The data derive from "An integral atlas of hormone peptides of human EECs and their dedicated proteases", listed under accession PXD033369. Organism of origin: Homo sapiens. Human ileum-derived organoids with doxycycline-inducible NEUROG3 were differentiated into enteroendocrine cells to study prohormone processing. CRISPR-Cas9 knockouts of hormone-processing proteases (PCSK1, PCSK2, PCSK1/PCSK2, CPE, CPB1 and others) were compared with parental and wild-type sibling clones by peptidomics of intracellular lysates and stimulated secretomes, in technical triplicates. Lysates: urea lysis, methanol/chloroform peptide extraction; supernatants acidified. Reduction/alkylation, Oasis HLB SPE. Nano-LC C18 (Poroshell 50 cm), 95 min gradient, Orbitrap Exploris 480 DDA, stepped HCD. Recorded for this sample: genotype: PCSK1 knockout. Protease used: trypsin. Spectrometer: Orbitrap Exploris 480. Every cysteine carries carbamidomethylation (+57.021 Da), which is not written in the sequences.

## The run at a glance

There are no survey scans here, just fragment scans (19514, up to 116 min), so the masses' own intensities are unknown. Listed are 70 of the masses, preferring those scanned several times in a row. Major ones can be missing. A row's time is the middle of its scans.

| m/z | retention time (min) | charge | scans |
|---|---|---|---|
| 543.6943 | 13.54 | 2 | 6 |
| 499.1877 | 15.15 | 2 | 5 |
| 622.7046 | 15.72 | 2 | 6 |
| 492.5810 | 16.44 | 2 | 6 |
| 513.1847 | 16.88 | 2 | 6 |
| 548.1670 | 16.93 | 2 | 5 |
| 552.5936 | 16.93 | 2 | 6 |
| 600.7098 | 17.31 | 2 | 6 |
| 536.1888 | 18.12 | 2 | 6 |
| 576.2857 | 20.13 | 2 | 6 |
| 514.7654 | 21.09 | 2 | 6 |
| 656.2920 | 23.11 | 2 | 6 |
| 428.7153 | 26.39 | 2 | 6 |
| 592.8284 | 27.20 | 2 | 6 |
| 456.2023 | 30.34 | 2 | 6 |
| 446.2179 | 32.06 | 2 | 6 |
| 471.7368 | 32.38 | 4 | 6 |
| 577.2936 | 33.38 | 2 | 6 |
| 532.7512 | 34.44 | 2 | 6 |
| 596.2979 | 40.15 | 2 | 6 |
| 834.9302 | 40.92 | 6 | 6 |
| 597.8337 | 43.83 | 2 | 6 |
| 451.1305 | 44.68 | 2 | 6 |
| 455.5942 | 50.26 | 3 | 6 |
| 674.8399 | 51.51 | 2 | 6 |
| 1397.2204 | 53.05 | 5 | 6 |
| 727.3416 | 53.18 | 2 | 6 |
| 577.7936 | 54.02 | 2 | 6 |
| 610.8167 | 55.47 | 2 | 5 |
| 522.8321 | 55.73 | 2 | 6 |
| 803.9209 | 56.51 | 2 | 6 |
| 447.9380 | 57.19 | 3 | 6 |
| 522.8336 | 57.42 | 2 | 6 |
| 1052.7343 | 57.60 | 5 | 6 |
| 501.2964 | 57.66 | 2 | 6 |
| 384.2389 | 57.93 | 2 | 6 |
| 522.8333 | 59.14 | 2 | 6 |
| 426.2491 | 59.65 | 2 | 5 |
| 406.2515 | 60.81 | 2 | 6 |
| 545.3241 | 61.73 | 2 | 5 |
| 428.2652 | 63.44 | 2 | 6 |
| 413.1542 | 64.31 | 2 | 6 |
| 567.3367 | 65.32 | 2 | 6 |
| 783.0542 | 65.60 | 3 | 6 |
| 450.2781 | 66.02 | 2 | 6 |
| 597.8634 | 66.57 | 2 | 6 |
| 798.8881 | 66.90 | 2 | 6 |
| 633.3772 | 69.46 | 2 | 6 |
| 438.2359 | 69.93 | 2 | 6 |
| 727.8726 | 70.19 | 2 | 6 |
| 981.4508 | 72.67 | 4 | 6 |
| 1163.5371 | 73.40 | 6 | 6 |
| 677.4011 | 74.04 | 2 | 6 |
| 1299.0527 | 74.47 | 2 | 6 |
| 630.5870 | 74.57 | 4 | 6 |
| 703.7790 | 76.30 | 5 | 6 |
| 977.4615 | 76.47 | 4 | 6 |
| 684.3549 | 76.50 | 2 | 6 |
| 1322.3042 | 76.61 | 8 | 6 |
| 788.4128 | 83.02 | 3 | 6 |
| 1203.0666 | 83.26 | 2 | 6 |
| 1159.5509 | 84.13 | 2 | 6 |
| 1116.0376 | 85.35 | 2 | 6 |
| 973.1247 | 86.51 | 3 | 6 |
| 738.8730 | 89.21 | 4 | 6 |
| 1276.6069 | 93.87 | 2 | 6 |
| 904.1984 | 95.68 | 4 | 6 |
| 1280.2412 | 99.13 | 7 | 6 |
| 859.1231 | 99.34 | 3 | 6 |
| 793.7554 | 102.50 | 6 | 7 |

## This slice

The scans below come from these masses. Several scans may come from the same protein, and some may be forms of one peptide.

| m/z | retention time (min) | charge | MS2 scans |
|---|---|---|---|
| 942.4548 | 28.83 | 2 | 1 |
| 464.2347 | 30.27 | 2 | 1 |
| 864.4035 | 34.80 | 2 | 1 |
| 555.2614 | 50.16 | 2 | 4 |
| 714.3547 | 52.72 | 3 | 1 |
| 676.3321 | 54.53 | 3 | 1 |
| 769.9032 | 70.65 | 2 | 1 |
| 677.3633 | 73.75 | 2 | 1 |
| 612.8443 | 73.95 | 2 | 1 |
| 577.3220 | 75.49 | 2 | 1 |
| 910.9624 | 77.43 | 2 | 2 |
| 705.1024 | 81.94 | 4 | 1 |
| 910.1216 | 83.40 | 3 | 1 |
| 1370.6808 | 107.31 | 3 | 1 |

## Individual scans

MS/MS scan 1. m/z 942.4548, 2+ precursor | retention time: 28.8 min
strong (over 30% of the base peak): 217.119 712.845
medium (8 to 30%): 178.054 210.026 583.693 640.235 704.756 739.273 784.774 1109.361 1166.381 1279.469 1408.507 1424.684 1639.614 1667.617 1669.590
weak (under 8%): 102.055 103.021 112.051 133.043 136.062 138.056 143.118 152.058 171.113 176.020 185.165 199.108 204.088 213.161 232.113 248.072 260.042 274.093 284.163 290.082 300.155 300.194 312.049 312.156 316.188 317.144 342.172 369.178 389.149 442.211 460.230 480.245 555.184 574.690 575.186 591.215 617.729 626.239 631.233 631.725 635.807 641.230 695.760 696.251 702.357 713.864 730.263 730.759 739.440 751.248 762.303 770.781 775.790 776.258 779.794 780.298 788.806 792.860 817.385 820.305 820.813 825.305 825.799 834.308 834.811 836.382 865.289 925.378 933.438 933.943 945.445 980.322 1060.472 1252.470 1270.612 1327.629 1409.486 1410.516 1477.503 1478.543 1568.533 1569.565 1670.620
Leading candidate: LVSCPGPLDQDQQEAAR 99%
From: Mesothelin (MSLN, Q13421)
Peak assignments: 702.357 [y6] | 817.385 [y7] | 945.445 [y8] | 1060.472 [y9] | 1270.612 [y11] | 635.807 [y11(2+)] | 1327.629 [y12] | 1424.684 [y13] | 712.845 [y13(2+)] | 792.860 [y14(2+)] | 836.382 [y15(2+)] | 213.161 [b2] | 300.194 [b3] | 460.230 [b4] | 442.211 [b4-H2O] | 185.165 [a2] | 933.943 [precursor-NH3(2+)] | 102.055 [E immonium] | 133.043 [C(cam) immonium]

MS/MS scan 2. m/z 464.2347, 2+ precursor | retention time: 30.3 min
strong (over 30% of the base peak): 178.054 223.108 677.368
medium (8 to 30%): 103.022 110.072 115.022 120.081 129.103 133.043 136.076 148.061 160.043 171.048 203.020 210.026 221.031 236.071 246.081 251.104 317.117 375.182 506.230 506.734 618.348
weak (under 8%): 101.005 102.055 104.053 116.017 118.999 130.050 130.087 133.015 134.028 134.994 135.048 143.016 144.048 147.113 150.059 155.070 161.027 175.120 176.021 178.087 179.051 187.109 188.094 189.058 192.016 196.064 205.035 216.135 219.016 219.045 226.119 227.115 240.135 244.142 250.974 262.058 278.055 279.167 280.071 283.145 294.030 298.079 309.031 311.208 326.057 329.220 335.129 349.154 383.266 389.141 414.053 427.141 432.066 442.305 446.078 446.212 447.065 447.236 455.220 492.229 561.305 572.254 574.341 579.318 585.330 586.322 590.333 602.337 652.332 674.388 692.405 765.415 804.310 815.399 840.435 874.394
Leading candidate: SYSKLLCG 65%
From: Macrophage migration inhibitory factor (MIF, P14174), if the peptide is right
Peak assignments: 236.071 [y2] | 349.154 [y3] | 590.333 [y5] | 677.368 [y6] | 840.435 [y7] | 251.104 [b2] | 579.318 [b5] | 692.405 [b6] | 561.305 [b5-H2O] | 674.388 [b6-H2O] | 223.108 [a2] | 455.220 [precursor-H2O(2+)] | 311.208 [internal-SKL-H2O] | 329.220 [internal-SKL] | 442.305 [internal-SKLL] | 133.043 [C(cam) immonium] | 136.076 [Y immonium]

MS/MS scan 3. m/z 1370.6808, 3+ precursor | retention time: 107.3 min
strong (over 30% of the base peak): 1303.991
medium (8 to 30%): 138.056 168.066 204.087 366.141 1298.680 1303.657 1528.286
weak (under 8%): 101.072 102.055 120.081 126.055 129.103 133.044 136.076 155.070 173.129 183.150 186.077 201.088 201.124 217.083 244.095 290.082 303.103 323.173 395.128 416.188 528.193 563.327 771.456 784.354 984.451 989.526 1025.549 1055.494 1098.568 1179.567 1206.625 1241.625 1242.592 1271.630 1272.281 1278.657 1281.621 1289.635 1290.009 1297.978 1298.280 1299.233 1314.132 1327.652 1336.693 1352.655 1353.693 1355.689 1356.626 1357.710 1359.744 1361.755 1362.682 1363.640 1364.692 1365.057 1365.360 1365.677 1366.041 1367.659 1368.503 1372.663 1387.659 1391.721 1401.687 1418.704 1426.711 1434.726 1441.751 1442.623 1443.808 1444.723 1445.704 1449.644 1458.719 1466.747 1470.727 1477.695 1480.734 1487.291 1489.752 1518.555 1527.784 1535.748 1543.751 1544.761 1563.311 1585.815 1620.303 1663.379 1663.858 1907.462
Leading candidate: AEPPQCTSLAWSADGQ[Deamidated]TLFAGYTDNLVRVWQVTIGTR 35% or AEPPQCTSLAWSADGQTLFAGYTDN[Deamidated]LVRVWQVTIGTR 20% or AEPPQCTSLAWSADGQTLFAGYTDNLVRVWQ[Deamidated]VTIGTR 10% or AEPPQCTSLAWSADGQTLFAGYTDNLVRVWQVTIGTR with an M+1 precursor 5%
From: Small ribosomal subunit protein RACK1 (RACK1, P63244), if the peptide is right
Peak assignments (first sequence): 771.456 [y13(2+)] | 989.526 [y17(2+)] | 1098.568 [y19(2+)] | 1298.680 [y23(2+)] | 1391.721 [y25(2+)] | 1528.286 [y27(2+)] | 1620.303 [y29(2+)] | 1663.858 [y30(2+)] | 1271.630 [y34(3+)] | 1303.991 [y35(3+)] | 201.088 [b2] | 984.451 [b9] | 1055.494 [b10] | 1426.711 [y26-NH3(2+)] | 1364.692 [precursor-H2O(3+)] | 101.072 [Q immonium] | 102.055 [E immonium] | 120.081 [F immonium] | 133.044 [C(cam) immonium] | 136.076 [Y immonium]

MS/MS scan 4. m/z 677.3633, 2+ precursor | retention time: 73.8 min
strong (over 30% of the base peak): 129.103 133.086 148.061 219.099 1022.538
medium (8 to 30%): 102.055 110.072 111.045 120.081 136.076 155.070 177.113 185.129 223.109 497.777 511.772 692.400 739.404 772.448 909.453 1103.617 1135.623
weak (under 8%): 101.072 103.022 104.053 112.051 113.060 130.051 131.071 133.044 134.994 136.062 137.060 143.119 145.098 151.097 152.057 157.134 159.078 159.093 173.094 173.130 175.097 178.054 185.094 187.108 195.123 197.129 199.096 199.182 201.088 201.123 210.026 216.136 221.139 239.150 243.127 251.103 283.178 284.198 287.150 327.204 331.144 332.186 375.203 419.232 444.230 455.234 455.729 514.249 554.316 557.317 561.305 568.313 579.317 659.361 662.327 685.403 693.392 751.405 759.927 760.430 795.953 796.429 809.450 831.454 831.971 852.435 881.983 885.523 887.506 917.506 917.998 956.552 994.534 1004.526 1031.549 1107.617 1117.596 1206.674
Leading candidate: SYSKLLCGLLAE 99%
From: Macrophage migration inhibitory factor (MIF, P14174)
Peak assignments: 148.061 [y1] | 219.099 [y2] | 332.186 [y3] | 662.327 [y6] | 1103.617 [y10] | 251.103 [b2] | 579.317 [b5] | 692.400 [b6] | 852.435 [b7] | 909.453 [b8] | 455.234 [b8(2+)] | 1022.538 [b9] | 511.772 [b9(2+)] | 1135.623 [b10] | 568.313 [b10(2+)] | 130.051 [y1-H2O] | 201.088 [y2-H2O] | 561.305 [b5-H2O] | 1004.526 [b9-H2O] | 223.109 [a2] | 284.198 [internal-GLL] | 331.144 [internal-LCG] | 444.230 [internal-LLCG] | 102.055 [E immonium] | 133.044 [C(cam) immonium] | 136.076 [Y immonium]

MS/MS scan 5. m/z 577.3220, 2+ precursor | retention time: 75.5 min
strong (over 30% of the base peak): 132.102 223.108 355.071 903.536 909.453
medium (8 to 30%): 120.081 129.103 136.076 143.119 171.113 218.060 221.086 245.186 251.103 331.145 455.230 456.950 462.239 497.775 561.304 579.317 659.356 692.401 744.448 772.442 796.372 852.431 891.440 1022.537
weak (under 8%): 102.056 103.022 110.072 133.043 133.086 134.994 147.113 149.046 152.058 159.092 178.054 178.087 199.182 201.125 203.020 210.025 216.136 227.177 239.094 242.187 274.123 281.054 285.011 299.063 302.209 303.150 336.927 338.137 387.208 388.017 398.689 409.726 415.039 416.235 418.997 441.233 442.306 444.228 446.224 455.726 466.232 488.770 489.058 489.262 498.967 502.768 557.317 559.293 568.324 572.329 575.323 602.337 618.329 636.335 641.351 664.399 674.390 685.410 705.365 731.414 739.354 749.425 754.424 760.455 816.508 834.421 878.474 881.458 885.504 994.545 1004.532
Relative to scan 4, this peptide measures about 200.08 Da lighter. The peaks in common include that scan's b2, b5, b6, b7, b8, b8(2+) and b9. Moved by the same mass: that scan's y3 to 132.102 (y1 here), y6 to 462.239 (y4 here), y10 to 903.536 (y8 here).
Leading candidate: SYSKLLCGLL 99%
From: Macrophage migration inhibitory factor (MIF, P14174)
Peak assignments: 132.102 [y1] | 245.186 [y2] | 302.209 [y3] | 462.239 [y4] | 575.323 [y5] | 816.508 [y7] | 903.536 [y8] | 251.103 [b2] | 338.137 [b3] | 466.232 [b4] | 579.317 [b5] | 692.401 [b6] | 852.431 [b7] | 909.453 [b8] | 455.230 [b8(2+)] | 1022.537 [b9] | 227.177 [y2-H2O] | 444.228 [y4-H2O] | 561.304 [b5-H2O] | 674.390 [b6-H2O] | 834.421 [b7-H2O] | 891.440 [b8-H2O] | 446.224 [b8-H2O(2+)] | 1004.532 [b9-H2O] | 502.768 [b9-H2O(2+)] | 223.108 [a2] | 881.458 [a8] | 994.545 [a9] | 143.119 [internal-GL-CO] | 171.113 [internal-GL] | 216.136 [internal-SK] | 218.060 [internal-CG] | 242.187 [internal-KL] | 274.123 [internal-LC] | 331.145 [internal-LCG] | 387.208 [internal-LLC] | 442.306 [internal-SKLL] | 133.043 [C(cam) immonium] | 136.076 [Y immonium]

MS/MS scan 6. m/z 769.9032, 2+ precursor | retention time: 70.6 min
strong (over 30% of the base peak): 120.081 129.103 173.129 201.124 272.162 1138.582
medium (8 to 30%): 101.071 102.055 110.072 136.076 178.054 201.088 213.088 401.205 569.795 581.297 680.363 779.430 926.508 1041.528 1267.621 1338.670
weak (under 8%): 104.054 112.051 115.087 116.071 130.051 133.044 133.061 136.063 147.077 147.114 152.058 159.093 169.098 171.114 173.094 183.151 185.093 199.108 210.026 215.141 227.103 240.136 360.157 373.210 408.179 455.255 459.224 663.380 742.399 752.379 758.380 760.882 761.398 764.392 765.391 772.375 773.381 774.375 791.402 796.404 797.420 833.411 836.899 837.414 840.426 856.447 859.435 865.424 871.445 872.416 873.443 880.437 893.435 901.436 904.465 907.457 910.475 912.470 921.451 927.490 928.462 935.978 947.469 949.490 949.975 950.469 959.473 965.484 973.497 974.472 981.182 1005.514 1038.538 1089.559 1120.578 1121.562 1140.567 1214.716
Leading candidate: SLAEPDFVVTDFAK 99%
From: Ubiquitin-like modifier-activating enzyme 1 (UBA1, P22314)
Peak assignments: 147.114 [y1] | 581.297 [y5] | 680.363 [y6] | 779.430 [y7] | 926.508 [y8] | 1041.528 [y9] | 1138.582 [y10] | 569.795 [y10(2+)] | 1267.621 [y11] | 1338.670 [y12] | 201.124 [b2] | 272.162 [b3] | 401.205 [b4] | 859.435 [b8] | 129.103 [y1-H2O] | 1120.578 [y10-H2O] | 1121.562 [y10-NH3] | 173.129 [a2] | 373.210 [a4] | 760.882 [precursor-H2O(2+)] | 173.094 [internal-AE-CO] | 185.093 [internal-PD-CO] | 199.108 [internal-EP-CO] | 201.088 [internal-AE] | 213.088 [internal-PD] | 227.103 [internal-EP] | 360.157 [internal-PDF] | 459.224 [internal-PDFV] | 102.055 [E immonium] | 120.081 [F immonium]

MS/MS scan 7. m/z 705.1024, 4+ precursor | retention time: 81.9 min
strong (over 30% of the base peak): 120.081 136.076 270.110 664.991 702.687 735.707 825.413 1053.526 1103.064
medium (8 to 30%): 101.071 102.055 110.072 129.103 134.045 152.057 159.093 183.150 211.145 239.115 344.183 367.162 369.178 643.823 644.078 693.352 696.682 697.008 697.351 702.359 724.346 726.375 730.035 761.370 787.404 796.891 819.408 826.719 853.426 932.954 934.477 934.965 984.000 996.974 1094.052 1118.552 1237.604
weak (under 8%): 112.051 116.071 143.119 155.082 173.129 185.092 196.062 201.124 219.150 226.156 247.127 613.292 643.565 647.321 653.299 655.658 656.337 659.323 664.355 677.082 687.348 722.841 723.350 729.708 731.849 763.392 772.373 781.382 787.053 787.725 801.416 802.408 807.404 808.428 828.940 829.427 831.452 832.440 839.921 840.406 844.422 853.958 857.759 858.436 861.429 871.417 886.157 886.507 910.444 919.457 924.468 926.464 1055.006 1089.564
Leading candidate: THTQGQAFSLSVFHHWQIVPGDPLD 99%
From: 116 kDa U5 small nuclear ribonucleoprotein component (EFTUD2, Q15029)
Peak assignments: 134.045 [y1] | 247.127 [y2] | 344.183 [y3] | 613.292 [y6] | 239.115 [b2] | 653.299 [b6] | 724.346 [b7] | 871.417 [b8] | 839.921 [b15(2+)] | 932.954 [b16(2+)] | 996.974 [b17(2+)] | 664.991 [b17(3+)] | 1053.526 [b18(2+)] | 702.687 [b18(3+)] | 1103.064 [b19(2+)] | 735.707 [b19(3+)] | 787.053 [b21(3+)] | 1237.604 [b22(2+)] | 825.413 [b22(3+)] | 857.759 [b23(3+)] | 772.373 [y13-NH3(2+)] | 1094.052 [b19-H2O(2+)] | 155.082 [internal-PG] | 173.129 [internal-SL-CO] | 183.150 [internal-PL-CO] | 201.124 [internal-SL] | 211.145 [internal-PL] | 270.110 [internal-PGD] | 367.162 [internal-PGDP] | 369.178 [internal-VPGD] | 101.071 [Q immonium] | 110.072 [H immonium] | 120.081 [F immonium] | 159.093 [W immonium]

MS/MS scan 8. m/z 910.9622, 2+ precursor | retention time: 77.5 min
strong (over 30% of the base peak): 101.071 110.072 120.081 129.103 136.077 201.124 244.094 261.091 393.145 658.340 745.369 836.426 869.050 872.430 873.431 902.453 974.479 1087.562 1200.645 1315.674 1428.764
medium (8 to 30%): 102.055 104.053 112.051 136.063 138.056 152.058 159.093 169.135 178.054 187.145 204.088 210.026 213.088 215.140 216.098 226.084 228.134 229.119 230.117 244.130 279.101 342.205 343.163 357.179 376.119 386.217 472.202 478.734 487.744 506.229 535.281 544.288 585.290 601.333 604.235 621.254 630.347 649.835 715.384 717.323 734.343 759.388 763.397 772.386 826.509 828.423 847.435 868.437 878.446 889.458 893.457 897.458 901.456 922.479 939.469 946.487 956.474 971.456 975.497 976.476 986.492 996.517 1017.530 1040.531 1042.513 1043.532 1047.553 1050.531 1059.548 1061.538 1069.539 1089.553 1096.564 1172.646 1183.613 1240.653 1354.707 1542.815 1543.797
Leading candidate: TQRMLDQTLLDLNEM 99%
From: Isoform 2 of Tropomyosin alpha-3 chain (TPM3, P06753-2)
Peak assignments: 279.101 [y2] | 393.145 [y3] | 506.229 [y4] | 621.254 [y5] | 734.343 [y6] | 847.435 [y7] | 230.117 [b2] | 386.217 [b3] | 630.347 [b5] | 745.369 [b6] | 873.431 [b7] | 974.479 [b8] | 487.744 [b8(2+)] | 1087.562 [b9] | 544.288 [b9(2+)] | 1200.645 [b10] | 1315.674 [b11] | 658.340 [b11(2+)] | 1428.764 [b12] | 1542.815 [b13] | 836.426 [b14(2+)] | 261.091 [y2-H2O] | 376.119 [y3-NH3] | 604.235 [y5-NH3] | 717.323 [y6-NH3] | 213.088 [b2-NH3] | 956.474 [b8-H2O] | 478.734 [b8-H2O(2+)] | 1069.539 [b9-H2O] | 535.281 [b9-H2O(2+)] | 1183.613 [b10-NH3] | 649.835 [b11-NH3(2+)] | 763.397 [b13-NH3(2+)] | 946.487 [a8] | 1172.646 [a10] | 902.453 [precursor-NH3(2+)] | 187.145 [internal-TL-CO] | 201.124 [internal-LD-CO] | 215.140 [internal-TL] | 216.098 [internal-DQ-CO] | 228.134 [internal-LN] | 229.119 [internal-LD] | 244.094 [internal-DQ] | 342.205 [internal-LLD] | 343.163 [internal-DLN] | 357.179 [internal-LDQ] | 101.071 [Q immonium] | 102.055 [E immonium] | 104.053 [M immonium]

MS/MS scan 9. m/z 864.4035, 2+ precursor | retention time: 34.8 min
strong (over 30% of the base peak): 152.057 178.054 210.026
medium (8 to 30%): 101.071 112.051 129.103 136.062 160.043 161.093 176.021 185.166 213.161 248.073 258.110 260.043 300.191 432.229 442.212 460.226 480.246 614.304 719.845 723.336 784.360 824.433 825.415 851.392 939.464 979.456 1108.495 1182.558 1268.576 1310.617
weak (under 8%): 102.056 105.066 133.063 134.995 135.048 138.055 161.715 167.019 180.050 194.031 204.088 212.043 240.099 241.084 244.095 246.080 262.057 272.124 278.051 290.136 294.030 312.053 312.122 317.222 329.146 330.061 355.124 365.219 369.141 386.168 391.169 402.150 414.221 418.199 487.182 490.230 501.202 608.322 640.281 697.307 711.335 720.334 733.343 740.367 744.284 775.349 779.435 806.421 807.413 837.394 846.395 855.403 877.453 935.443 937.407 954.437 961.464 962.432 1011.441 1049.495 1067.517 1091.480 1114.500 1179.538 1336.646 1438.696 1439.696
Relative to scan 1, this peptide measures about 156.10 Da lighter. Recurring here: that scan's b2, b3 and b4. Moved by the same mass: scan 1's y11 to 1114.500 (y10 here), y13 to 1268.576 (y12 here).
Leading candidate: LVSCPGPLDQDQQEAA 99%
From: Mesothelin (MSLN, Q13421)
Peak assignments: 161.093 [y2] | 290.136 [y3] | 418.199 [y4] | 1114.500 [y10] | 1268.576 [y12] | 213.161 [b2] | 300.191 [b3] | 460.226 [b4] | 614.304 [b6] | 824.433 [b8] | 939.464 [b9] | 1067.517 [b10] | 1182.558 [b11] | 1310.617 [b12] | 272.124 [y3-H2O] | 442.212 [b4-H2O] | 806.421 [b8-H2O] | 1049.495 [b10-H2O] | 185.166 [a2] | 432.229 [a4] | 855.403 [precursor-H2O(2+)] | 329.146 [internal-QEA] | 365.219 [internal-PGPL] | 386.168 [internal-QQE] | 480.246 [internal-PGPLD] | 487.182 [internal-DQDQ] | 101.071 [Q immonium] | 102.056 [E immonium]

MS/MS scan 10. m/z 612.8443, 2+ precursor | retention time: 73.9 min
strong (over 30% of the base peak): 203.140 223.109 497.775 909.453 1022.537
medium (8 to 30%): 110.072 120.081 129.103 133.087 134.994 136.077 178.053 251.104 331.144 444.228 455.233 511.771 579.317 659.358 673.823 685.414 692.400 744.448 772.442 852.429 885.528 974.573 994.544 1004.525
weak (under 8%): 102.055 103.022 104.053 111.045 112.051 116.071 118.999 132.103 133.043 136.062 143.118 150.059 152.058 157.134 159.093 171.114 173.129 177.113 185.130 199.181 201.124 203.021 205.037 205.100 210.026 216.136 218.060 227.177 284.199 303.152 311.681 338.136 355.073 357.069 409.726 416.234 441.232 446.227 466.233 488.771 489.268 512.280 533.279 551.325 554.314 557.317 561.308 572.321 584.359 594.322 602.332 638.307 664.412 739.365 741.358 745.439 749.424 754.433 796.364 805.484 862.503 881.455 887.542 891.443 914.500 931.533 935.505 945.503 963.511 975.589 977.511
Against scan 5, the neutral mass is about 71.04 Da heavier. Shared peaks include scan 5's b3, b4, b5, b6, b7, b8, b8(2+) and b9. Moved by the same mass: that scan's y4 to 533.279 (y5 here), y7 to 887.542 (y8 here), y8 to 974.573 (y9 here).
Leading candidate: SYSKLLCGLLA 99%
From: Macrophage migration inhibitory factor (MIF, P14174)
Peak assignments: 203.140 [y2] | 533.279 [y5] | 887.542 [y8] | 974.573 [y9] | 251.104 [b2] | 338.136 [b3] | 466.233 [b4] | 579.317 [b5] | 692.400 [b6] | 852.429 [b7] | 909.453 [b8] | 455.233 [b8(2+)] | 1022.537 [b9] | 511.771 [b9(2+)] | 185.130 [y2-H2O] | 561.308 [b5-H2O] | 891.443 [b8-H2O] | 446.227 [b8-H2O(2+)] | 1004.525 [b9-H2O] | 223.109 [a2] | 551.325 [a5] | 881.455 [a8] | 994.544 [a9] | 143.118 [internal-GL-CO] | 171.114 [internal-GL] | 199.181 [internal-LL-CO] | 216.136 [internal-SK] | 218.060 [internal-CG] | 227.177 [internal-LL] | 284.199 [internal-GLL] | 331.144 [internal-LCG] | 444.228 [internal-LLCG] | 133.043 [C(cam) immonium] | 136.077 [Y immonium]

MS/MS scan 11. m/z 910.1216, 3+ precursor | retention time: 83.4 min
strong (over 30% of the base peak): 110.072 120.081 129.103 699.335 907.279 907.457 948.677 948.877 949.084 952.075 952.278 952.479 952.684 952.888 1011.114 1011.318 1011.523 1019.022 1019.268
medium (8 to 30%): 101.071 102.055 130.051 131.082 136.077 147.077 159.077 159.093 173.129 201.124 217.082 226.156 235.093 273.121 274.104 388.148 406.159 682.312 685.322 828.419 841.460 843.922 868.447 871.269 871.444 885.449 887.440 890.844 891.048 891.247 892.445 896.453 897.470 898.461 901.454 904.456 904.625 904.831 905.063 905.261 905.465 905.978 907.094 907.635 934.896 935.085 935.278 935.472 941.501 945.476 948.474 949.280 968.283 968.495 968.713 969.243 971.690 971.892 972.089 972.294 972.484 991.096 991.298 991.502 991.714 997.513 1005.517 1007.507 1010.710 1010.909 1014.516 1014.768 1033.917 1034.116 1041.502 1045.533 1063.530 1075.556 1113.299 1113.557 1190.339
Leading candidate: none found

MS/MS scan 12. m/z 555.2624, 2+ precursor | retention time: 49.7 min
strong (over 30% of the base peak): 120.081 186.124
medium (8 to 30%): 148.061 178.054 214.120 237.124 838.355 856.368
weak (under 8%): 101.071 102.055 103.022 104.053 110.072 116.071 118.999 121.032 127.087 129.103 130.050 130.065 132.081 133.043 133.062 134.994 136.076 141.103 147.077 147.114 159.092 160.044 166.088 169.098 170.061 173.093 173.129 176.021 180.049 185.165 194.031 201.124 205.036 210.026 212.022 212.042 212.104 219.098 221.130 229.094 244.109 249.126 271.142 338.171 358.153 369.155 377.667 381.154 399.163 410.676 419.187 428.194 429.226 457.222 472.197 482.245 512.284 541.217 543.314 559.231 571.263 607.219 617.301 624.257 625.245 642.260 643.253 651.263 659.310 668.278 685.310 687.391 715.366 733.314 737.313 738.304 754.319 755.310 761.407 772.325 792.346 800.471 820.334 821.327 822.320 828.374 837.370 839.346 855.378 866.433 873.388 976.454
Leading candidate: NVGWNNSTFA 99%
From: Macrophage migration inhibitory factor (MIF, P14174)
Peak assignments: 237.124 [y2] | 338.171 [y3] | 214.120 [b2] | 271.142 [b3] | 457.222 [b4] | 571.263 [b5] | 685.310 [b6] | 873.388 [b8] | 668.278 [b6-NH3] | 755.310 [b7-NH3] | 855.378 [b8-H2O] | 856.368 [b8-NH3] | 186.124 [a2] | 429.226 [a4] | 221.130 [internal-TF-CO] | 229.094 [internal-NN] | 244.109 [internal-GW] | 249.126 [internal-TF] | 358.153 [internal-GWN] | 472.197 [internal-GWNN] | 120.081 [F immonium] | 159.092 [W immonium]

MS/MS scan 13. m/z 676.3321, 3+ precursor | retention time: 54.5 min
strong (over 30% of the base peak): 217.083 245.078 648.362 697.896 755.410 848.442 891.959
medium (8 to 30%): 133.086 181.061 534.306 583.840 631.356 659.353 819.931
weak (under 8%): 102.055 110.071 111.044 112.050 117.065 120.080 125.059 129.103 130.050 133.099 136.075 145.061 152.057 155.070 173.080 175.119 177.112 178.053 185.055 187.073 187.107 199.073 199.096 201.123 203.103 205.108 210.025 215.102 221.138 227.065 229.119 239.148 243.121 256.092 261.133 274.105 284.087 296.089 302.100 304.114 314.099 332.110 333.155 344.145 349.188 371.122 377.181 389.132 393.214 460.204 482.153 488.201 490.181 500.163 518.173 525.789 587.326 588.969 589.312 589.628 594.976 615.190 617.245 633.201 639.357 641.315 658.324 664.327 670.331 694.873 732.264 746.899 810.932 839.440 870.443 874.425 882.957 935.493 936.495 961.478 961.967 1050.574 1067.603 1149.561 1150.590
Leading candidate: DESGEDVEVPYVRYTIR 99%
From: Ubiquitin-like modifier-activating enzyme 1 (UBA1, P22314)
Peak assignments: 175.119 [y1] | 1067.603 [y8] | 534.306 [y8(2+)] | 583.840 [y9(2+)] | 648.362 [y10(2+)] | 697.896 [y11(2+)] | 755.410 [y12(2+)] | 819.931 [y13(2+)] | 848.442 [y14(2+)] | 891.959 [y15(2+)] | 594.976 [y15(3+)] | 245.078 [b2] | 332.110 [b3] | 389.132 [b4] | 518.173 [b5] | 633.201 [b6] | 732.264 [b7] | 1050.574 [y8-NH3] | 525.789 [y8-NH3(2+)] | 639.357 [y10-H2O(2+)] | 746.899 [y12-NH3(2+)] | 810.932 [y13-H2O(2+)] | 839.440 [y14-H2O(2+)] | 882.957 [y15-H2O(2+)] | 227.065 [b2-H2O] | 314.099 [b3-H2O] | 371.122 [b4-H2O] | 500.163 [b5-H2O] | 615.190 [b6-H2O] | 217.083 [a2] | 304.114 [a3] | 490.181 [a5] | 670.331 [precursor-H2O(3+)] | 117.065 [internal-SG-CO] | 145.061 [internal-SG] | 187.073 [internal-GE] | 187.107 [internal-DV-CO] | 201.123 [internal-VE-CO] | 215.102 [internal-DV] | 229.119 [internal-VE] | 256.092 [internal-ESG-H2O] | 274.105 [internal-ESG] | 284.087 [internal-GED-H2O] | 302.100 [internal-GED] | 344.145 [internal-EDV] | 102.055 [E immonium] | 136.075 [Y immonium]

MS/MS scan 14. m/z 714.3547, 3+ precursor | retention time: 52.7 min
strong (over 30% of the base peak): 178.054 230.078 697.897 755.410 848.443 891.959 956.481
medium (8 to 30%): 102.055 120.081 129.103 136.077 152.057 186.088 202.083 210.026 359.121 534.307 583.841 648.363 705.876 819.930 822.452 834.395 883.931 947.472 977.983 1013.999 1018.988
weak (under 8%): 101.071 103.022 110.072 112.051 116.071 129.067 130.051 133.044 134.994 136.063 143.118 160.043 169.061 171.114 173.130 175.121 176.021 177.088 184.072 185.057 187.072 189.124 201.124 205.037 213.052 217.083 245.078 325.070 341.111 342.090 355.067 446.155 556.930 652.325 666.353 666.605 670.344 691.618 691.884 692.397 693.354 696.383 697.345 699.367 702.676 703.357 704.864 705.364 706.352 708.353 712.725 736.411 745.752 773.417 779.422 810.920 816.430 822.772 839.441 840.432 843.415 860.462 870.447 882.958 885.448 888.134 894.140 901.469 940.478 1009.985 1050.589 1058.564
Relative to scan 13, this peptide measures about 114.07 Da heavier. Shared peaks include that scan's y8(2+), y9(2+), y10(2+), y11(2+), y12(2+), y13(2+), y14(2+) and y15(2+).
Leading candidate: NDESGEDVEVPYVRYTIR 99%
From: Ubiquitin-like modifier-activating enzyme 1 (UBA1, P22314)
Peak assignments: 175.121 [y1] | 534.307 [y8(2+)] | 583.841 [y9(2+)] | 648.363 [y10(2+)] | 697.897 [y11(2+)] | 755.410 [y12(2+)] | 819.930 [y13(2+)] | 848.443 [y14(2+)] | 891.959 [y15(2+)] | 956.481 [y16(2+)] | 1013.999 [y17(2+)] | 230.078 [b2] | 359.121 [b3] | 446.155 [b4] | 810.920 [y13-H2O(2+)] | 839.441 [y14-H2O(2+)] | 882.958 [y15-H2O(2+)] | 947.472 [y16-H2O(2+)] | 213.052 [b2-NH3] | 341.111 [b3-H2O] | 202.083 [a2] | 169.061 [internal-GE-H2O] | 187.072 [internal-GE] | 217.083 [internal-ES] | 245.078 [internal-DE] | 102.055 [E immonium] | 136.077 [Y immonium]

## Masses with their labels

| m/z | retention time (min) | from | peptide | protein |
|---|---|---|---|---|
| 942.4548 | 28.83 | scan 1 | LVSCPGPLDQDQQEAAR | MSLN |
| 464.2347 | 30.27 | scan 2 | SYSKLLCG (uncertain) | MIF, if the peptide is right |
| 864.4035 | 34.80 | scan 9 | LVSCPGPLDQDQQEAA | MSLN |
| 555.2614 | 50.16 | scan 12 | NVGWNNSTFA | MIF |
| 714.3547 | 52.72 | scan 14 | NDESGEDVEVPYVRYTIR | UBA1 |
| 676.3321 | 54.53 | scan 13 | DESGEDVEVPYVRYTIR | UBA1 |
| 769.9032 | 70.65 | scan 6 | SLAEPDFVVTDFAK | UBA1 |
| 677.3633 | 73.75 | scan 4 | SYSKLLCGLLAE | MIF |
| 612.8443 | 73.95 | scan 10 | SYSKLLCGLLA | MIF |
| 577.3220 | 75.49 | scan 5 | SYSKLLCGLL | MIF |
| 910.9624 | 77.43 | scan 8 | TQRMLDQTLLDLNEM | TPM3 |
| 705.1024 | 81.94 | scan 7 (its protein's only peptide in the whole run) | THTQGQAFSLSVFHHWQIVPGDPLD | EFTUD2 (rests on one peptide) |
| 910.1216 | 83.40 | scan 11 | unlabelled | - |
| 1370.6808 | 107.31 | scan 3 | AEPPQCTSLAWSADGQ[Deamidated]TLFAGYTDNLVRVWQVTIGTR (only a guess) | RACK1, if the peptide is right |

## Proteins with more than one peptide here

- Scans 1 and 9: 2 peptides of Mesothelin (MSLN, Q13421). These scans cover residues 208-224 of its 630 residues.
- Scans 4, 5, 10 and 12: 4 peptides of Macrophage migration inhibitory factor (MIF, P14174). These scans cover residues 75-86 and 106-115 of its 115 residues. Scan 2 may belong here too.
- Scans 6, 13 and 14: 3 peptides of Ubiquitin-like modifier-activating enzyme 1 (UBA1, P22314). These scans cover residues 309-322 and 1041-1058 of its 1058 residues.